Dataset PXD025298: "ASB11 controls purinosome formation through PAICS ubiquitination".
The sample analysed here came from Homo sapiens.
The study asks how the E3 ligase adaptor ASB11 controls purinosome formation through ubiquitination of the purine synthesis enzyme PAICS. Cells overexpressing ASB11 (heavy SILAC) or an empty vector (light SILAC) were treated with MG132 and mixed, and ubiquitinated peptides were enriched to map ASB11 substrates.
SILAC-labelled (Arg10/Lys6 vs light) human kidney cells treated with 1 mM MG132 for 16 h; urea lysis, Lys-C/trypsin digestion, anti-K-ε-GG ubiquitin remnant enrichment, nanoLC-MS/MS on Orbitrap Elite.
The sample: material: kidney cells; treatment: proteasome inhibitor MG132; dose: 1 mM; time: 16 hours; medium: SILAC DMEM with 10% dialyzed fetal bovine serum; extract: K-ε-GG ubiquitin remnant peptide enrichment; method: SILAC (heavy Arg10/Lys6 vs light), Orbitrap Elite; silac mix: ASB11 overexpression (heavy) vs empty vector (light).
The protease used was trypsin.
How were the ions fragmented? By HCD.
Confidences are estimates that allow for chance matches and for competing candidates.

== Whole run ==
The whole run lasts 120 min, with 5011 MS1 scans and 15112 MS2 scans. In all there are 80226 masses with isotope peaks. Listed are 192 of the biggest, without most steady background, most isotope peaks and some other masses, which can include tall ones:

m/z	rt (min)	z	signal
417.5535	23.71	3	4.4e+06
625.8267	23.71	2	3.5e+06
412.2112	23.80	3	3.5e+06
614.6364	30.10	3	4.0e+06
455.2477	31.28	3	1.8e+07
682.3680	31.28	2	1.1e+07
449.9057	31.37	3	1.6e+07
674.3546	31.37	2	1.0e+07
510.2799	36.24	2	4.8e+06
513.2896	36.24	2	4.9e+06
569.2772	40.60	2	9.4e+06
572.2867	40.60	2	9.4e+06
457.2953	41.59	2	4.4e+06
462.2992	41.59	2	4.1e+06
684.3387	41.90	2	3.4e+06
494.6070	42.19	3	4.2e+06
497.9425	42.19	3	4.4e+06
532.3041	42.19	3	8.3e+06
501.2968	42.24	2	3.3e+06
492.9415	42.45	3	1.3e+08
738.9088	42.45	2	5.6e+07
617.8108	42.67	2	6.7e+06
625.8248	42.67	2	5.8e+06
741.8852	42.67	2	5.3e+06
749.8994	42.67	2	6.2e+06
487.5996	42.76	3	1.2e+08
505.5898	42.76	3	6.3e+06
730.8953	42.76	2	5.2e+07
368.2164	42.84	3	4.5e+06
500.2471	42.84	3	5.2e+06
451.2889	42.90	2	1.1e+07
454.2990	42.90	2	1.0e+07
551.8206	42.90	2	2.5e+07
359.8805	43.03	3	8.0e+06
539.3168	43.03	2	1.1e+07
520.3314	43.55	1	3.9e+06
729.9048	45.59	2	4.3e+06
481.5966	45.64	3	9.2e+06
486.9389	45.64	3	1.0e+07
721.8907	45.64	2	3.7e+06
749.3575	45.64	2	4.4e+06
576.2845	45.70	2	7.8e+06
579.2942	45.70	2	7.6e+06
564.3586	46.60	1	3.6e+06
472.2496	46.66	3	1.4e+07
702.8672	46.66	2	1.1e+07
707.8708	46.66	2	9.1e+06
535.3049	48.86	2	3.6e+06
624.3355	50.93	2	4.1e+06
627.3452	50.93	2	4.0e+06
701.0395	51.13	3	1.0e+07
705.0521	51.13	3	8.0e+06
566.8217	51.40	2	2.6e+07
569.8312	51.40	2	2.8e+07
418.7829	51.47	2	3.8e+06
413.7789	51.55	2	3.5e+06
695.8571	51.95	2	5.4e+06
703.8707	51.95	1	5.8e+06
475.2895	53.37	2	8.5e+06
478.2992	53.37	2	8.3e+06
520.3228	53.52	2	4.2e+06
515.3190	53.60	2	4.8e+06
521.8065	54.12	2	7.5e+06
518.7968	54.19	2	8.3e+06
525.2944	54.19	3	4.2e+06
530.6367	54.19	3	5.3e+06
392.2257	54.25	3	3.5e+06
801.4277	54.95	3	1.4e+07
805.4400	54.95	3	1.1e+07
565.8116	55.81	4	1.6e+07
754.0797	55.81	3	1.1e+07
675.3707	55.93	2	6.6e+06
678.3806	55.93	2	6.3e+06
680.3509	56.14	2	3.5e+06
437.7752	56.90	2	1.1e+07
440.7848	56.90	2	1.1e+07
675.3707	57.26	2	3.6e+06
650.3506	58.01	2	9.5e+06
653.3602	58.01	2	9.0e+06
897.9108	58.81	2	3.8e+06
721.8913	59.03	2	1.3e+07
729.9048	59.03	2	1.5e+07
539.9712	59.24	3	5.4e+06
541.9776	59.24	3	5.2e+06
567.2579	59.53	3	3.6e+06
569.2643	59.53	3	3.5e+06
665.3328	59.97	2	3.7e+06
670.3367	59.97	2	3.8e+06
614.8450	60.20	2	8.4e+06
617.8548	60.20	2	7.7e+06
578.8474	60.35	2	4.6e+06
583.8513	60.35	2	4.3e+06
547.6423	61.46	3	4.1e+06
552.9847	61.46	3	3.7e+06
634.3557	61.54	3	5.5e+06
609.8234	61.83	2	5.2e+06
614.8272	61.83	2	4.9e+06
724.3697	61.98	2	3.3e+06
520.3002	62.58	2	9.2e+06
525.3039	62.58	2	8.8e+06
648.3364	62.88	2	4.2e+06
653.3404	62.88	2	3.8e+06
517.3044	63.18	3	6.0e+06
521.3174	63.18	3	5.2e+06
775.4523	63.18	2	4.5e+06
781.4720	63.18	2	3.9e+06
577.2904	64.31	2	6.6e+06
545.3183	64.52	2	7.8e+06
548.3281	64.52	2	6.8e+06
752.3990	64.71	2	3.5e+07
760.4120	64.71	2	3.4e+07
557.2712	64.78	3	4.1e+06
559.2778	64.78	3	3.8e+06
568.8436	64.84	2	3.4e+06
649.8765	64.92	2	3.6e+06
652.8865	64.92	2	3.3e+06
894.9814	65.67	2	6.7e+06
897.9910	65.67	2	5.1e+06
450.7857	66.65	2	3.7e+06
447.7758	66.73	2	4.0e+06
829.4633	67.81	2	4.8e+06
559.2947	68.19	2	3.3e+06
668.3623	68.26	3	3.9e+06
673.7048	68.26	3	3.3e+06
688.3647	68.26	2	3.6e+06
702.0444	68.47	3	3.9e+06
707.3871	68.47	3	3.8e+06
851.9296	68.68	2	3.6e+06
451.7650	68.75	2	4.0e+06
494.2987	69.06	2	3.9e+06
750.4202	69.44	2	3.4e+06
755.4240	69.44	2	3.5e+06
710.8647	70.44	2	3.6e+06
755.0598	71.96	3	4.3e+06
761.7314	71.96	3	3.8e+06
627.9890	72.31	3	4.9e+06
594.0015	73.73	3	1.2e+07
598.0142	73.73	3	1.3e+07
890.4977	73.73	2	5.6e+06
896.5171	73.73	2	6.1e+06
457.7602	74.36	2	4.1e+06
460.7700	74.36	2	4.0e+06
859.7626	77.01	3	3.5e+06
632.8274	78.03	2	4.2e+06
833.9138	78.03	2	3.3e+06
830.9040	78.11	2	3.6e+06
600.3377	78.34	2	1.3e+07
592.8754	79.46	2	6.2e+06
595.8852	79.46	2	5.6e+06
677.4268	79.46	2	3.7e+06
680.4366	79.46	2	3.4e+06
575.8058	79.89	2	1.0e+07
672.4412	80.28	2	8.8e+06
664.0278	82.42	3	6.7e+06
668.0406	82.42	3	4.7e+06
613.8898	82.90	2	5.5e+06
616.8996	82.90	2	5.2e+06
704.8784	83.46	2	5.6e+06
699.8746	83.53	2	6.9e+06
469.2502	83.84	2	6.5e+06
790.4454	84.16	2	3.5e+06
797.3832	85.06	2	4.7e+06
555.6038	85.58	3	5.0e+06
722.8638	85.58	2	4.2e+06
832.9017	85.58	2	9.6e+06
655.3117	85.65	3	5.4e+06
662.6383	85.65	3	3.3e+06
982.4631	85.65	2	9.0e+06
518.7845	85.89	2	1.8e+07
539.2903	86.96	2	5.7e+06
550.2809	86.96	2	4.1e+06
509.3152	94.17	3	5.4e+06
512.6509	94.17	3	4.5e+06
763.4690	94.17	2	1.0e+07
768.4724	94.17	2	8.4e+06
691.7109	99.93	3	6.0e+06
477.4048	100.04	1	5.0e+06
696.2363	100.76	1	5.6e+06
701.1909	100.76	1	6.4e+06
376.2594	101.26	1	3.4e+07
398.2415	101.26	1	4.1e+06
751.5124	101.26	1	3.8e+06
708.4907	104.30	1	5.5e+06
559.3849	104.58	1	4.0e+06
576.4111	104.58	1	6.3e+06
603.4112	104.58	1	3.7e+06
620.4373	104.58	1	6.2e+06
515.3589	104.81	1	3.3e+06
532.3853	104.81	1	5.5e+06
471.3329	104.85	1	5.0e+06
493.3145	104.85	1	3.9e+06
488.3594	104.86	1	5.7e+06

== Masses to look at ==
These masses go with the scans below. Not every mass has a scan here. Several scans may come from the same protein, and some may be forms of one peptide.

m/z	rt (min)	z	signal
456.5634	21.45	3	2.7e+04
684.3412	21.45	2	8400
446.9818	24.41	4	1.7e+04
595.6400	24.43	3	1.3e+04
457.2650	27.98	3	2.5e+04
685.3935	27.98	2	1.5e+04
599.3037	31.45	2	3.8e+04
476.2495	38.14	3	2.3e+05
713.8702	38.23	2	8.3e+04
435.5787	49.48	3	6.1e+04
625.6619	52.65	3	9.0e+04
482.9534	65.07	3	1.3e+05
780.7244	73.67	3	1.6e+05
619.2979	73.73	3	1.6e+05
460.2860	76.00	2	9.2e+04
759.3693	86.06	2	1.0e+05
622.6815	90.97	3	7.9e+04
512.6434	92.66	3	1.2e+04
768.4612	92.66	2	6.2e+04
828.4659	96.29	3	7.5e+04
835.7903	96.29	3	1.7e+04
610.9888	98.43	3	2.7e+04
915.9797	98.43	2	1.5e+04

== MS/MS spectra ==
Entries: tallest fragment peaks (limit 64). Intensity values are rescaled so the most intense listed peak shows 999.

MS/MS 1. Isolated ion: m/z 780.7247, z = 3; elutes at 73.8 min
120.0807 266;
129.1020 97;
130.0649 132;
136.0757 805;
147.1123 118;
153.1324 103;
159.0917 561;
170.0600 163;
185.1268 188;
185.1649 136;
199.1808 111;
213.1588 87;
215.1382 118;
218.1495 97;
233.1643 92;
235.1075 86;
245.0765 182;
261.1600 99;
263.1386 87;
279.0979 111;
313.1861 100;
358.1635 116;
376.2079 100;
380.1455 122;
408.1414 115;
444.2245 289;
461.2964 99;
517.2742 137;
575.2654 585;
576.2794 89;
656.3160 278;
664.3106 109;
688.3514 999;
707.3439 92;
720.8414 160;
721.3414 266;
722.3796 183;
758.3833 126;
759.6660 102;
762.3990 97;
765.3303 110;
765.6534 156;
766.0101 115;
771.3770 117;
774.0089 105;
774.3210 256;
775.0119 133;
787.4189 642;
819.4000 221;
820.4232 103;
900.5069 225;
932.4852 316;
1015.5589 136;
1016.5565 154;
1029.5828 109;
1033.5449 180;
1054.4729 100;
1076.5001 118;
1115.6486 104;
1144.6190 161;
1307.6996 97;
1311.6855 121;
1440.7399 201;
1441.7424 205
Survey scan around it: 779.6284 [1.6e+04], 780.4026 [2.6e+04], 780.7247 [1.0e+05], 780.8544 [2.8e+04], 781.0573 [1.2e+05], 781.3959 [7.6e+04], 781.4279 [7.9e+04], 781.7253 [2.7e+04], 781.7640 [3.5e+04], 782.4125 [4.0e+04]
Proposed sequence: IPIHNEDITYDELVLMMQR[Label:13C(6)15N(4)]
Estimated confidence: firm, 99%
Could also be: -
Annotated peaks:
m/z 136.0757: Y immonium
m/z 185.1268: y1
m/z 185.1649: int LV-CO
m/z 213.1588: int LV
m/z 215.1382: int IT
m/z 245.0765: int ED
m/z 279.0979: int YD
m/z 313.1861: y2
m/z 358.1635: int EDI
m/z 380.1455: int TYD
m/z 408.1414: int YDE
m/z 444.2245: y3
m/z 461.2964: b4
m/z 517.2742: b9 2+
m/z 575.2654: y4
m/z 656.3160: b11 2+
m/z 688.3514: y5
m/z 720.8414: b12 2+
m/z 721.3414: b12 2+ M+1
m/z 787.4189: y6
m/z 819.4000: b7
m/z 900.5069: y7
m/z 932.4852: b8
m/z 1033.5449: b9

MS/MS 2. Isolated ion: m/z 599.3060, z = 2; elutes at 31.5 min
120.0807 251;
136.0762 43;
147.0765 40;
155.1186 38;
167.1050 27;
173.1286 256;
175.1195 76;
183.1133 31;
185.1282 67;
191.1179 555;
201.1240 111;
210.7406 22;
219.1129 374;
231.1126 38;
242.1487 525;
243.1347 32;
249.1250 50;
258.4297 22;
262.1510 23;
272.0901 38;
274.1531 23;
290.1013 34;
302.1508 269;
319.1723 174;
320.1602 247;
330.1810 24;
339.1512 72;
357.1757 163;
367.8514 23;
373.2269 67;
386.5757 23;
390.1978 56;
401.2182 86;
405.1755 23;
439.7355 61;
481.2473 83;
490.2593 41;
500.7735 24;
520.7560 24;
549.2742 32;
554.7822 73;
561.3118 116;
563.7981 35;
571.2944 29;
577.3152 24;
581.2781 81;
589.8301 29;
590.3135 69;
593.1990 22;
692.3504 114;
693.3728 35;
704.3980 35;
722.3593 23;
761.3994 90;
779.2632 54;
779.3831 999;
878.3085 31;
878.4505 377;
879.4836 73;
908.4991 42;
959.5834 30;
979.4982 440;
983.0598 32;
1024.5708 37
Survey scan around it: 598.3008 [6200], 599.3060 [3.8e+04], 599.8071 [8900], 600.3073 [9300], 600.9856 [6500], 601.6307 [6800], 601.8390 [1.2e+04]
Proposed sequence: AFTVSMK[GG]GSR
Estimated confidence: firm, 99%
Could also be: -
Annotated peaks:
m/z 120.0807: F immonium
m/z 173.1286: int TV-CO
m/z 175.1195: y1
m/z 183.1133: int TV-H2O
m/z 191.1179: a2
m/z 201.1240: int TV
m/z 219.1129: b2
m/z 231.1126: int FT-H2O
m/z 249.1250: int FT
m/z 262.1510: y2
m/z 302.1508: b3-H2O
m/z 319.1723: y3
m/z 320.1602: b3
m/z 390.1978: y6 2+
m/z 401.2182: b4-H2O
m/z 481.2473: y8-H2O 2+
m/z 554.7822: y9-H2O 2+
m/z 561.3118: y4
m/z 692.3504: y5
m/z 779.3831: y6
m/z 878.4505: y7
m/z 979.4982: y8

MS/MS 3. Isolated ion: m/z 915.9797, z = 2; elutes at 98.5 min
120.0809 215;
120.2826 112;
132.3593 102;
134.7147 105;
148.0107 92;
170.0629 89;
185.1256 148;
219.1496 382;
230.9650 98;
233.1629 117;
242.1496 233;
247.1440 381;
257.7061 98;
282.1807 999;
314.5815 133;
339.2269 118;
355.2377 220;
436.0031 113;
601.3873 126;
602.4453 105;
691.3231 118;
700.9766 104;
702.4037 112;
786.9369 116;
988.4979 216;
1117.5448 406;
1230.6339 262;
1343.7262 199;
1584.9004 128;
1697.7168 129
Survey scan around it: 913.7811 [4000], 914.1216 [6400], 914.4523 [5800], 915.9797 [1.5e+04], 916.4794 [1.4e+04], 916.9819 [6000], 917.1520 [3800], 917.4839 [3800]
Proposed sequence: FVLQLLELFDSEDPR[Label:13C(6)15N(4)]
Estimated confidence: good, 90%
Could also be: -
Annotated peaks:
m/z 120.0809: F immonium
m/z 185.1256: y1
m/z 219.1496: a2
m/z 247.1440: b2
m/z 282.1807: y2
m/z 355.2377: int LQL
m/z 601.3873: b5
m/z 988.4979: y8
m/z 1117.5448: y9
m/z 1230.6339: y10
m/z 1343.7262: y11
m/z 1584.9004: y13

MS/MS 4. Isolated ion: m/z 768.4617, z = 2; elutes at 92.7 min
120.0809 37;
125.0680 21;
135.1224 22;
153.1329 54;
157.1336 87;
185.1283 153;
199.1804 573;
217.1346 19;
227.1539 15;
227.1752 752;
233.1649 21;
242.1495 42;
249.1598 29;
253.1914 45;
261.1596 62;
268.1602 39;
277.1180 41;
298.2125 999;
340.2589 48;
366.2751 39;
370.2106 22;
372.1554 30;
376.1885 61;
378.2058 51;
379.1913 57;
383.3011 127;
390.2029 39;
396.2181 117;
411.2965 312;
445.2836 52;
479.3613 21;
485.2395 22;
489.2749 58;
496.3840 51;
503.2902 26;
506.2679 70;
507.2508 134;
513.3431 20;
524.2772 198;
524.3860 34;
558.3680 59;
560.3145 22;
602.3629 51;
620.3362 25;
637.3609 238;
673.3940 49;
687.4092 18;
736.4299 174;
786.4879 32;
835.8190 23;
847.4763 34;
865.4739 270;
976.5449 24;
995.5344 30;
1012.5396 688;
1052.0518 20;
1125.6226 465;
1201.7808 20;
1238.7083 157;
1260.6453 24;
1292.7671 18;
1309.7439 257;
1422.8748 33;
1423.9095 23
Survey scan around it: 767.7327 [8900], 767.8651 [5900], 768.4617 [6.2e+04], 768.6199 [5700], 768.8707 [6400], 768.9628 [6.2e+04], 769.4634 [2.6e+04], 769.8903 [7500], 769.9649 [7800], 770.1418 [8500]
Proposed sequence: LLALLFEVLQQDK[Label:13C(6)]
Estimated confidence: firm, 99%
Could also be: -
Annotated peaks:
m/z 120.0809: F immonium
m/z 135.1224: y1-H2O
m/z 153.1329: y1
m/z 157.1336: int LA-CO
m/z 185.1283: int LA
m/z 199.1804: a2
m/z 227.1752: b2
m/z 233.1649: int LF-CO
m/z 242.1495: int LQ
m/z 261.1596: int LF
m/z 268.1602: y2
m/z 277.1180: int FE
m/z 298.2125: b3
m/z 370.2106: int LQQ
m/z 372.1554: int QQD
m/z 376.1885: int FEV
m/z 378.2058: y3-H2O
m/z 379.1913: y3-NH3
m/z 383.3011: a4
m/z 390.2029: int LFE
m/z 396.2181: y3
m/z 411.2965: b4
m/z 445.2836: int ALLF
m/z 485.2395: int LQQD
m/z 489.2749: int LFEV
m/z 496.3840: a5
m/z 503.2902: int LLFE
m/z 506.2679: y4-H2O
m/z 507.2508: y4-NH3
m/z 524.2772: y4
m/z 524.3860: b5
m/z 620.3362: y5-NH3
m/z 637.3609: y5
m/z 736.4299: y6
m/z 865.4739: y7
m/z 1012.5396: y8
m/z 1125.6226: y9
m/z 1238.7083: y10
m/z 1309.7439: y11

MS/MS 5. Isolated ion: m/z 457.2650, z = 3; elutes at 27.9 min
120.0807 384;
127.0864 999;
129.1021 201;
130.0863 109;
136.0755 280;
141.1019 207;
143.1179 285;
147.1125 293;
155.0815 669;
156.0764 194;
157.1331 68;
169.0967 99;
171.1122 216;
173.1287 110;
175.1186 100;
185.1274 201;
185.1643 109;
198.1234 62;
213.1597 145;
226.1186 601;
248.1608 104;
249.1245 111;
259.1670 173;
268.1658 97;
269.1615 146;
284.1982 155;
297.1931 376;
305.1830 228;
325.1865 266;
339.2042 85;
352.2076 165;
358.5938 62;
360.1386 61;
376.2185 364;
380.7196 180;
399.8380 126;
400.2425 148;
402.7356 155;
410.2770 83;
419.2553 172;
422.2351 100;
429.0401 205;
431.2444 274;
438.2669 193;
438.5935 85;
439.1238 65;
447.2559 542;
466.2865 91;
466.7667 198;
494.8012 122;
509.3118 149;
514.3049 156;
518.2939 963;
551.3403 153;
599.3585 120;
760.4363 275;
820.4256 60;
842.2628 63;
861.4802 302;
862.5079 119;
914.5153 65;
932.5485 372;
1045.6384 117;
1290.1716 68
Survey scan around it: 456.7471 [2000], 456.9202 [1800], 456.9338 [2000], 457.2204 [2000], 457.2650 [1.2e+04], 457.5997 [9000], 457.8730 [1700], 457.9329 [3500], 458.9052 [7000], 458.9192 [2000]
Proposed sequence: GPAVLATK[GG]AAAGTK
Estimated confidence: firm, 99%
Could also be: -
Annotated peaks:
m/z 127.0864: a2
m/z 129.1021: y1-H2O
m/z 130.0863: y1-NH3
m/z 141.1019: int PA-CO
m/z 143.1179: int AV-CO
m/z 147.1125: y1
m/z 155.0815: b2
m/z 157.1331: int LA-CO
m/z 169.0967: int PA
m/z 171.1122: int AV
m/z 185.1274: int LA
m/z 185.1643: int VL-CO
m/z 198.1234: a3
m/z 213.1597: int VL
m/z 226.1186: b3
m/z 248.1608: y2
m/z 268.1658: int PAV
m/z 284.1982: int AVL
m/z 297.1931: a4
m/z 305.1830: y3
m/z 325.1865: b4
m/z 376.2185: y4
m/z 380.7196: y7 2+
m/z 410.2770: a5
m/z 422.2351: y8-H2O 2+
m/z 431.2444: y8 2+
m/z 438.2669: b5
m/z 447.2559: y5
m/z 466.7667: y9 2+
m/z 509.3118: b6
m/z 514.3049: y10-H2O 2+
m/z 518.2939: y6
m/z 599.3585: y12-H2O 2+
m/z 760.4363: y7
m/z 861.4802: y8
m/z 914.5153: y9-H2O

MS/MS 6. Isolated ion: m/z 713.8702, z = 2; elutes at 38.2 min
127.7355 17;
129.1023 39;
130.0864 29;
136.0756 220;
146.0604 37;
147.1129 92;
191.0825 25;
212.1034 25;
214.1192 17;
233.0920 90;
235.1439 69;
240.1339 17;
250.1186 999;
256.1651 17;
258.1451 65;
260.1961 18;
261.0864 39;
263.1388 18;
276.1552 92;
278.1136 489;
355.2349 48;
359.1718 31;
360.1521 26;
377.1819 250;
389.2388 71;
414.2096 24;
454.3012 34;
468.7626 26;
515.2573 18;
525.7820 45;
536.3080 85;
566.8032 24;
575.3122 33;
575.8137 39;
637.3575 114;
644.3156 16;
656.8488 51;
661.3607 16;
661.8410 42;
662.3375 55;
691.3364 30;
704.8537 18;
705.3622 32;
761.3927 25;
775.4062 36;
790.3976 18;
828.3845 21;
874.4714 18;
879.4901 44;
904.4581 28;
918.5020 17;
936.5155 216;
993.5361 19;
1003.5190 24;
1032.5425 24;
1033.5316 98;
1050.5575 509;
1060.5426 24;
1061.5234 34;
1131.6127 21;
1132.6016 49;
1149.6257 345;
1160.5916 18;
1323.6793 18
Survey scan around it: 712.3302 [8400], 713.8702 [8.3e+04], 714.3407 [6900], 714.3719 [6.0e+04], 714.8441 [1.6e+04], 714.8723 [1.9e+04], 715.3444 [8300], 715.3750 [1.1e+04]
Proposed sequence: NYVNGK[GG]TFLEK
Estimated confidence: firm, 99%
Could also be: -
Annotated peaks:
m/z 129.1023: y1-H2O
m/z 130.0864: y1-NH3
m/z 136.0756: Y immonium
m/z 147.1129: y1
m/z 214.1192: int VN
m/z 235.1439: int YV-CO
m/z 250.1186: a2
m/z 258.1451: y2-H2O
m/z 261.0864: b2-NH3
m/z 263.1388: int YV
m/z 276.1552: y2
m/z 278.1136: b2
m/z 359.1718: b3-H2O
m/z 360.1521: b3-NH3
m/z 377.1819: b3
m/z 389.2388: y3
m/z 414.2096: int NGK[GG]
m/z 468.7626: y7 2+
m/z 515.2573: int NGK[GG]T
m/z 525.7820: y8 2+
m/z 536.3080: y4
m/z 566.8032: y9-NH3 2+
m/z 575.3122: y9 2+
m/z 575.8137: y9 2+ M+1
m/z 637.3575: y5
m/z 656.8488: y10 2+
m/z 705.3622: precursor-NH3 2+
m/z 879.4901: y6
m/z 918.5020: y7-H2O
m/z 936.5155: y7
m/z 1032.5425: y8-H2O
m/z 1033.5316: y8-NH3
m/z 1050.5575: y8
m/z 1131.6127: y9-H2O
m/z 1132.6016: y9-NH3
m/z 1149.6257: y9

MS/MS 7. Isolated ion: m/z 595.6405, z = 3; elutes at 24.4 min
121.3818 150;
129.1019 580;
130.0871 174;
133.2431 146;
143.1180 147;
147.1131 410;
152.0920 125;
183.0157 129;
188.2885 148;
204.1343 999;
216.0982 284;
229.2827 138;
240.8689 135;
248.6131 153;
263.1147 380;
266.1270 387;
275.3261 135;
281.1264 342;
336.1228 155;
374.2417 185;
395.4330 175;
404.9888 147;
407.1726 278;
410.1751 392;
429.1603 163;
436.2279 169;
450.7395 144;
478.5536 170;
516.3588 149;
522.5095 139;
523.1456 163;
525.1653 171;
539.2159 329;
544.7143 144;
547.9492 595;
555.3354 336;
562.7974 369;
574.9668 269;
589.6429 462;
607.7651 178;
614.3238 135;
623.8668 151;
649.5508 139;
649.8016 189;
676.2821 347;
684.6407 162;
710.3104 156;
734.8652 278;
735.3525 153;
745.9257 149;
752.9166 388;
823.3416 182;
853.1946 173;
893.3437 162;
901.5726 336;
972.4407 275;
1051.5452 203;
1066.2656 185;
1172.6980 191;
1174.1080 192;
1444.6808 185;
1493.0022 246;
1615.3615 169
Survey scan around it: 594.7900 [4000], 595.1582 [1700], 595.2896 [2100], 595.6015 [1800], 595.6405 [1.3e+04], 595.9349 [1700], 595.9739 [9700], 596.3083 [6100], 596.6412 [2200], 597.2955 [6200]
Proposed sequence: [Acetyl]-THEEHHAAK[GG]TLGIGK
Estimated confidence: firm, 99%
Could also be: -
Annotated peaks:
m/z 129.1019: y1-H2O
m/z 130.0871: y1-NH3
m/z 147.1131: y1
m/z 204.1343: y2
m/z 263.1147: b2-H2O
m/z 281.1264: b2
m/z 374.2417: y4
m/z 407.1726: b6 2+
m/z 410.1751: b3
m/z 539.2159: b4
m/z 555.3354: y10 2+
m/z 589.6429: precursor-H2O 3+
m/z 623.8668: y11 2+
m/z 649.8016: b10 2+
m/z 676.2821: b5
m/z 734.8652: b12 2+
m/z 752.9166: y13 2+
m/z 901.5726: y8

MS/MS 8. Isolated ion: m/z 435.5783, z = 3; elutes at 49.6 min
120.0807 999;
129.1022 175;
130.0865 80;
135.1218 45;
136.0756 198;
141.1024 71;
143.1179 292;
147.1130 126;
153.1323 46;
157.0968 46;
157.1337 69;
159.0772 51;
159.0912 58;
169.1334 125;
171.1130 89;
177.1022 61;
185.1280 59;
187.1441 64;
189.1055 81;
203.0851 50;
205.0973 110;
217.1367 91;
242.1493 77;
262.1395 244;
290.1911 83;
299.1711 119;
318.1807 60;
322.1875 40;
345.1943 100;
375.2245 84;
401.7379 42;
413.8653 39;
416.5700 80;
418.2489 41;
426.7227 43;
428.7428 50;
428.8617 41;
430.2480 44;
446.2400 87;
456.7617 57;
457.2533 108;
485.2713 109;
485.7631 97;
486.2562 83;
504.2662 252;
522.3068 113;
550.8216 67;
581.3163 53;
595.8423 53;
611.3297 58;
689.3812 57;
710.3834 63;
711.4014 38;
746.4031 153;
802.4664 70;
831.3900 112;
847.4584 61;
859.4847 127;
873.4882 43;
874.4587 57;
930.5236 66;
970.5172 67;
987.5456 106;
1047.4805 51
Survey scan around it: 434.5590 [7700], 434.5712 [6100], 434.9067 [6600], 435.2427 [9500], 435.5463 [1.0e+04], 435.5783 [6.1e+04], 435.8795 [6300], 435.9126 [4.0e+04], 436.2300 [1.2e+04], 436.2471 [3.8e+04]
Proposed sequence: FGIQLK[GG]EIDK
Estimated confidence: firm, 99%
Could also be: -
Annotated peaks:
m/z 120.0807: F immonium
m/z 129.1022: y1-H2O
m/z 130.0865: y1-NH3
m/z 143.1179: int GI-CO
m/z 147.1130: y1
m/z 171.1130: int GI
m/z 177.1022: a2
m/z 205.0973: b2
m/z 242.1493: int IQ
m/z 262.1395: y2
m/z 299.1711: int GIQ
m/z 318.1807: b3
m/z 375.2245: y3
m/z 418.2489: a4
m/z 430.2480: y6 2+
m/z 446.2400: b4
m/z 485.2713: y7-H2O 2+
m/z 485.7631: y7-NH3 2+
m/z 486.2562: y4-H2O
m/z 504.2662: y4
m/z 550.8216: y8 2+
m/z 746.4031: y5
m/z 859.4847: y6
m/z 970.5172: y7-NH3
m/z 987.5456: y7

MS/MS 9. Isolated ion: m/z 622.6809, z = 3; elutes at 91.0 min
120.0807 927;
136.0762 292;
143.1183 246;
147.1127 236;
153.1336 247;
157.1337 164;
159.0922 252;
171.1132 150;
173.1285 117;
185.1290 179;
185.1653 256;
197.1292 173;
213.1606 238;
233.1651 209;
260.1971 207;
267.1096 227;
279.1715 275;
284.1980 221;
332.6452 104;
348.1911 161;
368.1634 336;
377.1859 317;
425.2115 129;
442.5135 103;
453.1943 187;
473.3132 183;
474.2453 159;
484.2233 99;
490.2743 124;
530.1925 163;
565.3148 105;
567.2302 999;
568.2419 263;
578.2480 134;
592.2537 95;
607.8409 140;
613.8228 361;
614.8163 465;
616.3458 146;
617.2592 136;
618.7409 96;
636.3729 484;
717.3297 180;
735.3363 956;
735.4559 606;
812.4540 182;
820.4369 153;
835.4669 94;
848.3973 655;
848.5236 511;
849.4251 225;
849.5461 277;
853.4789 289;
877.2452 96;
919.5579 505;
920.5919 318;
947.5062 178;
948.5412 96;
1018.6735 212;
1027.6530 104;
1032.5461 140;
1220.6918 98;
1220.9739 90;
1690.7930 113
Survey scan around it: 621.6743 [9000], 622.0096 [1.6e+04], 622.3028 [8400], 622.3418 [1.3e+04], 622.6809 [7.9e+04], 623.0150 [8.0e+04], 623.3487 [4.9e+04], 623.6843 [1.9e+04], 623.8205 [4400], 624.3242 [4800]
Proposed sequence: EHWNPAIVALVYNVLK
Estimated confidence: firm, 98%
Could also be: -
Annotated peaks:
m/z 136.0762: Y immonium
m/z 143.1183: int VA-CO
m/z 147.1127: y1
m/z 157.1337: int AI-CO
m/z 159.0922: W immonium
m/z 171.1132: int VA
m/z 185.1290: int AI
m/z 185.1653: int IV-CO
m/z 213.1606: int IV
m/z 260.1971: y2
m/z 267.1096: b2
m/z 284.1980: int AIV
m/z 332.6452: b5 2+
m/z 368.1634: b6 2+
m/z 377.1859: int VYN
m/z 453.1943: b3
m/z 473.3132: y4
m/z 474.2453: b8 2+
m/z 490.2743: int LVYN
m/z 567.2302: b4
m/z 568.2419: b4 M+1
m/z 636.3729: y5
m/z 717.3297: b6-H2O
m/z 735.3363: b6
m/z 735.4559: y6
m/z 848.3973: b7
m/z 848.5236: y7
m/z 919.5579: y8

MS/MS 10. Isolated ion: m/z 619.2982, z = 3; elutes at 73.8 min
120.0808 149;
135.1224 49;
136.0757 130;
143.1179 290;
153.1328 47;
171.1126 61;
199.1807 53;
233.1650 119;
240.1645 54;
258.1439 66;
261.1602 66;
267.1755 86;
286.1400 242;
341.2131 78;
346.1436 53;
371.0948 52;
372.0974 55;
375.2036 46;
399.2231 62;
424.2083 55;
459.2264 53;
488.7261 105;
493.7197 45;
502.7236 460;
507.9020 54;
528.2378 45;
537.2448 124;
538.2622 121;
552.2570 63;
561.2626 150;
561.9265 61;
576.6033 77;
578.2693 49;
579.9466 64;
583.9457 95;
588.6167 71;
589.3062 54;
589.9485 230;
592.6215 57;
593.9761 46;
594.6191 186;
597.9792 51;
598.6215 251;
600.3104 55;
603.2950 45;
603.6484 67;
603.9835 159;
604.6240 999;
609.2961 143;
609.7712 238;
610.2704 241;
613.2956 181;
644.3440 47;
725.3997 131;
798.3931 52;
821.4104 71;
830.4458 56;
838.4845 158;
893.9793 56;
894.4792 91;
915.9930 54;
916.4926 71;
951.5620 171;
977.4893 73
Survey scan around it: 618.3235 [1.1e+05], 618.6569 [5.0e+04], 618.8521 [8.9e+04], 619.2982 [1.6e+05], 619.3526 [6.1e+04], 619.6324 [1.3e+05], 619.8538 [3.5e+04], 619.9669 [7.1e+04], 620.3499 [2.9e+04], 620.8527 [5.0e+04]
Proposed sequence: unassigned

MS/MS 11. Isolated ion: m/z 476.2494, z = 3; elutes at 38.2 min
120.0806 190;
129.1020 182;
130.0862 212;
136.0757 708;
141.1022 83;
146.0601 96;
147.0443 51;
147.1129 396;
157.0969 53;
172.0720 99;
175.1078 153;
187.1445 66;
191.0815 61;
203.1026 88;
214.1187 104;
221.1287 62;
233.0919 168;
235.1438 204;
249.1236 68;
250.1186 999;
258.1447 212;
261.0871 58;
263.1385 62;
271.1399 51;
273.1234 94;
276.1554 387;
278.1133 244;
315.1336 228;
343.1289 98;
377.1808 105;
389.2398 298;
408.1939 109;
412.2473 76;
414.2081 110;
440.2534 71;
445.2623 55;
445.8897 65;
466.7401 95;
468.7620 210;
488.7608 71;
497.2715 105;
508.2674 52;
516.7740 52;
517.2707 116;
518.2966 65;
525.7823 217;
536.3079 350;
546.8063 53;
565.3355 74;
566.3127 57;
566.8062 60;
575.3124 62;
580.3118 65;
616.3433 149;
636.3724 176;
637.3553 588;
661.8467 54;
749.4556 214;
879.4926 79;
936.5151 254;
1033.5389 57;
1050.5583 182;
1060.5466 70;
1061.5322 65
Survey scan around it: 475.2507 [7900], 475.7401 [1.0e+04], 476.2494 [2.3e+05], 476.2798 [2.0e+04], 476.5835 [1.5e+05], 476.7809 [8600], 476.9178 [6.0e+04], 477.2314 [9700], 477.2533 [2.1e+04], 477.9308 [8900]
Same neutral mass as scan 6, in a different charge state and at about the same time. Recurring here: scan 6's y4, y5, y6, y7, y7 2+, y8, y8 2+ and y9 2+.
Proposed sequence: NYVNGK[GG]TFLEK
Estimated confidence: firm, 99%
Could also be: -
Annotated peaks:
m/z 120.0806: F immonium
m/z 129.1020: y1-H2O
m/z 130.0862: y1-NH3
m/z 136.0757: Y immonium
m/z 147.1129: y1
m/z 172.0720: int NG
m/z 214.1187: int VN
m/z 221.1287: int TF-CO
m/z 235.1438: int YV-CO
m/z 249.1236: int TF
m/z 250.1186: a2
m/z 258.1447: y2-H2O
m/z 261.0871: b2-NH3
m/z 263.1385: int YV
m/z 271.1399: int VNG
m/z 276.1554: y2
m/z 278.1133: b2
m/z 377.1808: b3
m/z 389.2398: y3
m/z 414.2081: int NGK[GG]
m/z 440.2534: y6 2+
m/z 468.7620: y7 2+
m/z 516.7740: y8-H2O 2+
m/z 517.2707: y8-NH3 2+
m/z 518.2966: y4-H2O
m/z 525.7823: y8 2+
m/z 536.3079: y4
m/z 566.3127: y9-H2O 2+
m/z 566.8062: y9-NH3 2+
m/z 575.3124: y9 2+
m/z 637.3553: y5
m/z 879.4926: y6
m/z 936.5151: y7
m/z 1033.5389: y8-NH3
m/z 1050.5583: y8

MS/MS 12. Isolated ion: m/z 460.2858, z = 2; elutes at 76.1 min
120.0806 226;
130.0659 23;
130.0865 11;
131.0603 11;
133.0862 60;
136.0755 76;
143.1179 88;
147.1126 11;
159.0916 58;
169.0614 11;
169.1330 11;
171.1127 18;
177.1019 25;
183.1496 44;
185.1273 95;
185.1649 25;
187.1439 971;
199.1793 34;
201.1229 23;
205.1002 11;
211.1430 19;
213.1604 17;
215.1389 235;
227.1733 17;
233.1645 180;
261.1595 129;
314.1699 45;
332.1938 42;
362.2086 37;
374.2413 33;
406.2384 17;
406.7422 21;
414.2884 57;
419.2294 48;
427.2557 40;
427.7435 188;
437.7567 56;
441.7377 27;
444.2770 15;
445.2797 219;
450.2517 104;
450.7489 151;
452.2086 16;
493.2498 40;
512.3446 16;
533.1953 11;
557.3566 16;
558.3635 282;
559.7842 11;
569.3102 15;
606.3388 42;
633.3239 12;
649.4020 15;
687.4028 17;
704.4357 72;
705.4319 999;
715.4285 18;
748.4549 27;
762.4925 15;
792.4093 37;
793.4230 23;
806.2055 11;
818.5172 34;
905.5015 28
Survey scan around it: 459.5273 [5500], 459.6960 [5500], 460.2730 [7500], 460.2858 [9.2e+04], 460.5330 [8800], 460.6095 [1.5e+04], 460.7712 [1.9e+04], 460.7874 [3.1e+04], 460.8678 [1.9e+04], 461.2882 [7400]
Proposed sequence: TLFILFR[Label:13C(6)15N(4)]
Estimated confidence: firm, 99%
Could also be: -
Annotated peaks:
m/z 120.0806: F immonium
m/z 185.1273: y1
m/z 187.1439: a2
m/z 199.1793: int IL-CO
m/z 215.1389: b2
m/z 227.1733: int IL
m/z 233.1645: int LF-CO
m/z 261.1595: int LF
m/z 332.1938: y2
m/z 362.2086: b3
m/z 374.2413: int LFI
m/z 445.2797: y3
m/z 558.3635: y4
m/z 705.4319: y5
m/z 818.5172: y6

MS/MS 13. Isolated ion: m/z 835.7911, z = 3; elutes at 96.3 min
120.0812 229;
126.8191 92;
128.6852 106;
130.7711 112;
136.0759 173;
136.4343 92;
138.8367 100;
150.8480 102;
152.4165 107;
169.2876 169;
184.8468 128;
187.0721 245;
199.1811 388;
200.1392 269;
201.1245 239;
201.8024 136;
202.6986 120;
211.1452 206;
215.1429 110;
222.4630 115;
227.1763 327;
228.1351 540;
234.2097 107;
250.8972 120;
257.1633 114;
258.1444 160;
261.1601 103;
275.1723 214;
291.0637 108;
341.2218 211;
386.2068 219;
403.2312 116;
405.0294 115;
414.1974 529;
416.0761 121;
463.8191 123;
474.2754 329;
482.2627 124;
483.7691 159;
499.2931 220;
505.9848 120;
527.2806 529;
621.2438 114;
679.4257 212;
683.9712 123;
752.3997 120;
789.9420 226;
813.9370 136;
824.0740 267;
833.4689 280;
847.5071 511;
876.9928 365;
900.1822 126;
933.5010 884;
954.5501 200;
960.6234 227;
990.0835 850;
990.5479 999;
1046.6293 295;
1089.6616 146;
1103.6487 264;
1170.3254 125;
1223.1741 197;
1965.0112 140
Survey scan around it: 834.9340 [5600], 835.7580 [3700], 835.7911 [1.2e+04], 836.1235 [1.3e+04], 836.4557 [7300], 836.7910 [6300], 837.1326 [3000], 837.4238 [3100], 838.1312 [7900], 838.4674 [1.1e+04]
Proposed sequence: ADLNIILSSPEQLELFLLAQQK, carrying a sodium ion in place of a proton (+21.982 Da) at an undetermined site
Estimated confidence: good, 90%
Could also be: -
Annotated peaks:
m/z 120.0812: F immonium
m/z 187.0721: b2
m/z 199.1811: int II-CO
m/z 200.1392: int LN-CO
m/z 201.1245: int LS
m/z 227.1763: int II
m/z 228.1351: int LN
m/z 257.1633: y2-H2O
m/z 258.1444: y2-NH3
m/z 261.1601: int LF
m/z 275.1723: y2
m/z 341.2218: int LNI
m/z 386.2068: y3-NH3
m/z 403.2312: y3
m/z 414.1974: b4
m/z 474.2754: y4
m/z 499.2931: a5
m/z 527.2806: b5
m/z 789.9420: y13 2+
m/z 833.4689: y14 2+
m/z 847.5071: y7
m/z 876.9928: y15 2+
m/z 933.5010: y16 2+
m/z 960.6234: y8
m/z 990.0835: y17 2+
m/z 1046.6293: y18 2+
m/z 1089.6616: y9
m/z 1103.6487: y19 2+

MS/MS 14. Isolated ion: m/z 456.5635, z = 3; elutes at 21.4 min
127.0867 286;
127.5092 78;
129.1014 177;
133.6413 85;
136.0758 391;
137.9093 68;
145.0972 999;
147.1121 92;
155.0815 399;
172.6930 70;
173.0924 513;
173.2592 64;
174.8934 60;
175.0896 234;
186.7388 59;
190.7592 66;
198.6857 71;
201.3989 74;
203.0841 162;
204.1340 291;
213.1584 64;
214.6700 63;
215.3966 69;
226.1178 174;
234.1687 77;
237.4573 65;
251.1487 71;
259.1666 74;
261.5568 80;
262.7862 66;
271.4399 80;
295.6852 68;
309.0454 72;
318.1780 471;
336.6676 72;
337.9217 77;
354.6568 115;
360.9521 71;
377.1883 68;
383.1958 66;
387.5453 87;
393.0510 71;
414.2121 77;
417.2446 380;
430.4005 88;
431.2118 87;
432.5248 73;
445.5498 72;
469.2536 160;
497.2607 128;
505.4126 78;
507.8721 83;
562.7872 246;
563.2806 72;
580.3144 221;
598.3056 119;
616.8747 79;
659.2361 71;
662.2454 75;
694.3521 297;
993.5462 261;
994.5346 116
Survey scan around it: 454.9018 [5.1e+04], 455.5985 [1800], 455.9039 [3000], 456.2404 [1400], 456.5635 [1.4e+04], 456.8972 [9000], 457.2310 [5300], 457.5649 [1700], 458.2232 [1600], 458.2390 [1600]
Proposed sequence: ATAMGK[GG]NYVNGK
Estimated confidence: firm, 99%
Could also be: -
Annotated peaks:
m/z 129.1014: y1-H2O
m/z 136.0758: Y immonium
m/z 145.0972: a2
m/z 147.1121: y1
m/z 155.0815: b2-H2O
m/z 173.0924: b2
m/z 175.0896: int AM-CO
m/z 203.0841: int AM
m/z 204.1340: y2
m/z 226.1178: b3-H2O
m/z 318.1780: y3
m/z 377.1883: int NYV
m/z 414.2121: int GK[GG]N
m/z 417.2446: y4
m/z 431.2118: int MGK[GG]
m/z 497.2607: y8 2+
m/z 562.7872: y9 2+
m/z 563.2806: y5-NH3
m/z 580.3144: y5
m/z 598.3056: y10 2+
m/z 694.3521: y6

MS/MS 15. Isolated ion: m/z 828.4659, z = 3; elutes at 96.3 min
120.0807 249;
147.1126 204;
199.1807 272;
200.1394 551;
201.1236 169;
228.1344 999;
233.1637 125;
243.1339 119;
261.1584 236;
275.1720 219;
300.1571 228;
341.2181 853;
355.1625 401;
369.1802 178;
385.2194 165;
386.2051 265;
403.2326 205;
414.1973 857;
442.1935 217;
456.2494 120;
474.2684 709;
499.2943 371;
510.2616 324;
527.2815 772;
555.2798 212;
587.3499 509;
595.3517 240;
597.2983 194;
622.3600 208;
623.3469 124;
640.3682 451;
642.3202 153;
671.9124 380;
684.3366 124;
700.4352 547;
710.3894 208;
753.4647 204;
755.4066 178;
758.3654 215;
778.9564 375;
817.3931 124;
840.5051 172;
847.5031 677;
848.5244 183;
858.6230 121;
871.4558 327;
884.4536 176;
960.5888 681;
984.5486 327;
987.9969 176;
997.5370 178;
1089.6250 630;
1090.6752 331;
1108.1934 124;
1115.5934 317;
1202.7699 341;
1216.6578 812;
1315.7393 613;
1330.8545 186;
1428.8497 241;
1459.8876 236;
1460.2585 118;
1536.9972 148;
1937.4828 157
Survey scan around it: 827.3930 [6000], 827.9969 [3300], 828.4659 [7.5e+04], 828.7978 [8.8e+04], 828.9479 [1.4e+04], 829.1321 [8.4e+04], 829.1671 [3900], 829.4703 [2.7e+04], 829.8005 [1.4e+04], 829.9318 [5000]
Relative to scan 13, this peptide measures about 21.98 Da lighter. The peaks in common include scan 13's b4, b5, y2, y3, y4 and y7. Moved by the same mass, divided by the ion's charge: that scan's y13 2+ to 778.9564.
Proposed sequence: ADLNIILSSPEQLELFLLAQQK
Estimated confidence: firm, 99%
Could also be: -
Annotated peaks:
m/z 120.0807: F immonium
m/z 147.1126: y1
m/z 200.1394: int LN-CO
m/z 201.1236: int LS
m/z 228.1344: int LN
m/z 233.1637: int LF-CO
m/z 243.1339: int LE
m/z 261.1584: int LF
m/z 275.1720: y2
m/z 300.1571: b3
m/z 341.2181: int LNI
m/z 355.1625: int PEQ
m/z 385.2194: y3-H2O
m/z 386.2051: y3-NH3
m/z 403.2326: y3
m/z 414.1973: b4
m/z 442.1935: int SPEQ
m/z 456.2494: int DLNI
m/z 474.2684: y4
m/z 499.2943: a5
m/z 510.2616: b5-NH3
m/z 527.2815: b5
m/z 587.3499: y5
m/z 622.3600: b6-H2O
m/z 623.3469: b6-NH3
m/z 640.3682: b6
m/z 700.4352: y6
m/z 753.4647: b7
m/z 778.9564: y13 2+
m/z 847.5031: y7
m/z 960.5888: y8
m/z 1089.6250: y9

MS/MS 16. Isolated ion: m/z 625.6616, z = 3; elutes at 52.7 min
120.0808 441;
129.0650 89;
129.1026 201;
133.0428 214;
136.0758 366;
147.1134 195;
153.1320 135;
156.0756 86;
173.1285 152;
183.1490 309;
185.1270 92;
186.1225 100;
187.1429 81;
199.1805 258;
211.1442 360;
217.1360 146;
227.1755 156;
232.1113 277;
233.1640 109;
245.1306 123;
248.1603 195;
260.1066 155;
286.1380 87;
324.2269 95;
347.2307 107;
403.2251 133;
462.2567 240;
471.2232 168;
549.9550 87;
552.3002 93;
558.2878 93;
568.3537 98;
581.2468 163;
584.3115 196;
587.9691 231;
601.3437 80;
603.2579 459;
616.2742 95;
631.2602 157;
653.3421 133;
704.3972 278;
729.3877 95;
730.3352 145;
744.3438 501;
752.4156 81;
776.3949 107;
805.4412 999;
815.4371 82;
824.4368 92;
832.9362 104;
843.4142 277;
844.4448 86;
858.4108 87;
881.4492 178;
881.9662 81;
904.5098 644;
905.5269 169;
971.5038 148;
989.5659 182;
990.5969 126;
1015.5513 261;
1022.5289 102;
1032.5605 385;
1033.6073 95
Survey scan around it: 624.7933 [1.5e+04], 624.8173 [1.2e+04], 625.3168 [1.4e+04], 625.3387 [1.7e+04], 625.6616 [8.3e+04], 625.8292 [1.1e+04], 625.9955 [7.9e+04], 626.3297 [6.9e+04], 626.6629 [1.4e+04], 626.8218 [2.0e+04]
Proposed sequence: LPLMEC[Carbamidomethyl]VQVTK[GG]DVTK
Estimated confidence: firm, 99%
Could also be: -
Annotated peaks:
m/z 129.1026: y1-H2O
m/z 133.0428: C(cam) immonium
m/z 147.1134: y1
m/z 183.1490: a2
m/z 211.1442: b2
m/z 217.1360: int LM-CO
m/z 232.1113: int C[Carbamidomethyl]V-CO
m/z 245.1306: int LM
m/z 248.1603: y2
m/z 260.1066: int C[Carbamidomethyl]V
m/z 324.2269: b3
m/z 347.2307: y3
m/z 403.2251: y6 2+
m/z 462.2567: y4
m/z 471.2232: int PLME
m/z 558.2878: int VTK[GG]D
m/z 584.3115: b5
m/z 587.9691: y14 3+
m/z 631.2602: int PLMEC[Carbamidomethyl]
m/z 704.3972: y5
m/z 730.3352: int PLMEC[Carbamidomethyl]V
m/z 744.3438: b6
m/z 805.4412: y6
m/z 832.9362: y13 2+
m/z 843.4142: b7
m/z 881.4492: y14 2+
m/z 904.5098: y7
m/z 905.5269: y7 M+1
m/z 1015.5513: y8-NH3
m/z 1032.5605: y8

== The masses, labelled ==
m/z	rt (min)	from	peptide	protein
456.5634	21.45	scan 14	ATAMGK[GG]NYVNGK	PSMA2
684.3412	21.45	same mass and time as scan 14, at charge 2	ATAMGK[GG]NYVNGK	PSMA2
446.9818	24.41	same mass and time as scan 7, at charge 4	[Acetyl]-THEEHHAAK[GG]TLGIGK	PFKM
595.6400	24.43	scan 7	[Acetyl]-THEEHHAAK[GG]TLGIGK	PFKM
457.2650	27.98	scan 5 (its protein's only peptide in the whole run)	GPAVLATK[GG]AAAGTK	MYO6 (rests on one peptide)
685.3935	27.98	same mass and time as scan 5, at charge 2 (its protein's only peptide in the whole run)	GPAVLATK[GG]AAAGTK	MYO6 (rests on one peptide)
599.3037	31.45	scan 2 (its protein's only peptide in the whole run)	AFTVSMK[GG]GSR	NPC1 (rests on one peptide)
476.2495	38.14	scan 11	NYVNGK[GG]TFLEK	PSMA2
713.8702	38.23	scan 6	NYVNGK[GG]TFLEK	PSMA2
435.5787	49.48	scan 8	FGIQLK[GG]EIDK	MAGED2 (or a close relative)
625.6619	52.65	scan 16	LPLMEC[Carbamidomethyl]VQVTK[GG]DVTK	PFKM
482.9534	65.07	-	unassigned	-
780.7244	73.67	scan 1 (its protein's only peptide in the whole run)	IPIHNEDITYDELVLMMQR[Label:13C(6)15N(4)]	TFG (rests on one peptide)
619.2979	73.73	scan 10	unassigned	-
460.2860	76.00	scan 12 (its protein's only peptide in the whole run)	TLFILFR[Label:13C(6)15N(4)]	ZCCHC3 (rests on one peptide)
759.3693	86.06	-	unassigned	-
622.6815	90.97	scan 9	EHWNPAIVALVYNVLK	PPP2R5E
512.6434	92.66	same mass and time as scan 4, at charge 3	LLALLFEVLQQDK[Label:13C(6)]	TNPO3
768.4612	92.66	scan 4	LLALLFEVLQQDK[Label:13C(6)]	TNPO3
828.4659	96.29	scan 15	ADLNIILSSPEQLELFLLAQQK	MYBBP1A
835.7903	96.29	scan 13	ADLNIILSSPEQLELFLLAQQK with a sodium ion in place of a proton (+21.982 Da) (unlocalised)	MYBBP1A
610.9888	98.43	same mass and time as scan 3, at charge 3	FVLQLLELFDSEDPR[Label:13C(6)15N(4)]	PPP2R5E (or a close relative)
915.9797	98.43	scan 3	FVLQLLELFDSEDPR[Label:13C(6)15N(4)]	PPP2R5E (or a close relative)

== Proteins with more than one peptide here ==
- Scans 3 and 9: 2 peptides of Serine/threonine-protein phosphatase 2A 56 kDa regulatory subunit epsilon isoform (PPP2R5E, Q16537). These scans cover residues 180-194 and 397-412 of its 467 residues. 1 of the peptides could also come from a close relative.
- Scans 6, 11 and 14: 2 peptides of Proteasome subunit alpha type-2 (PSMA2, P25787). These scans cover residues 160-176 of its 234 residues.
- Scans 7 and 16: 2 peptides of ATP-dependent 6-phosphofructokinase, muscle type (PFKM, P08237). These scans cover residues 2-16 and 346-360 of its 780 residues.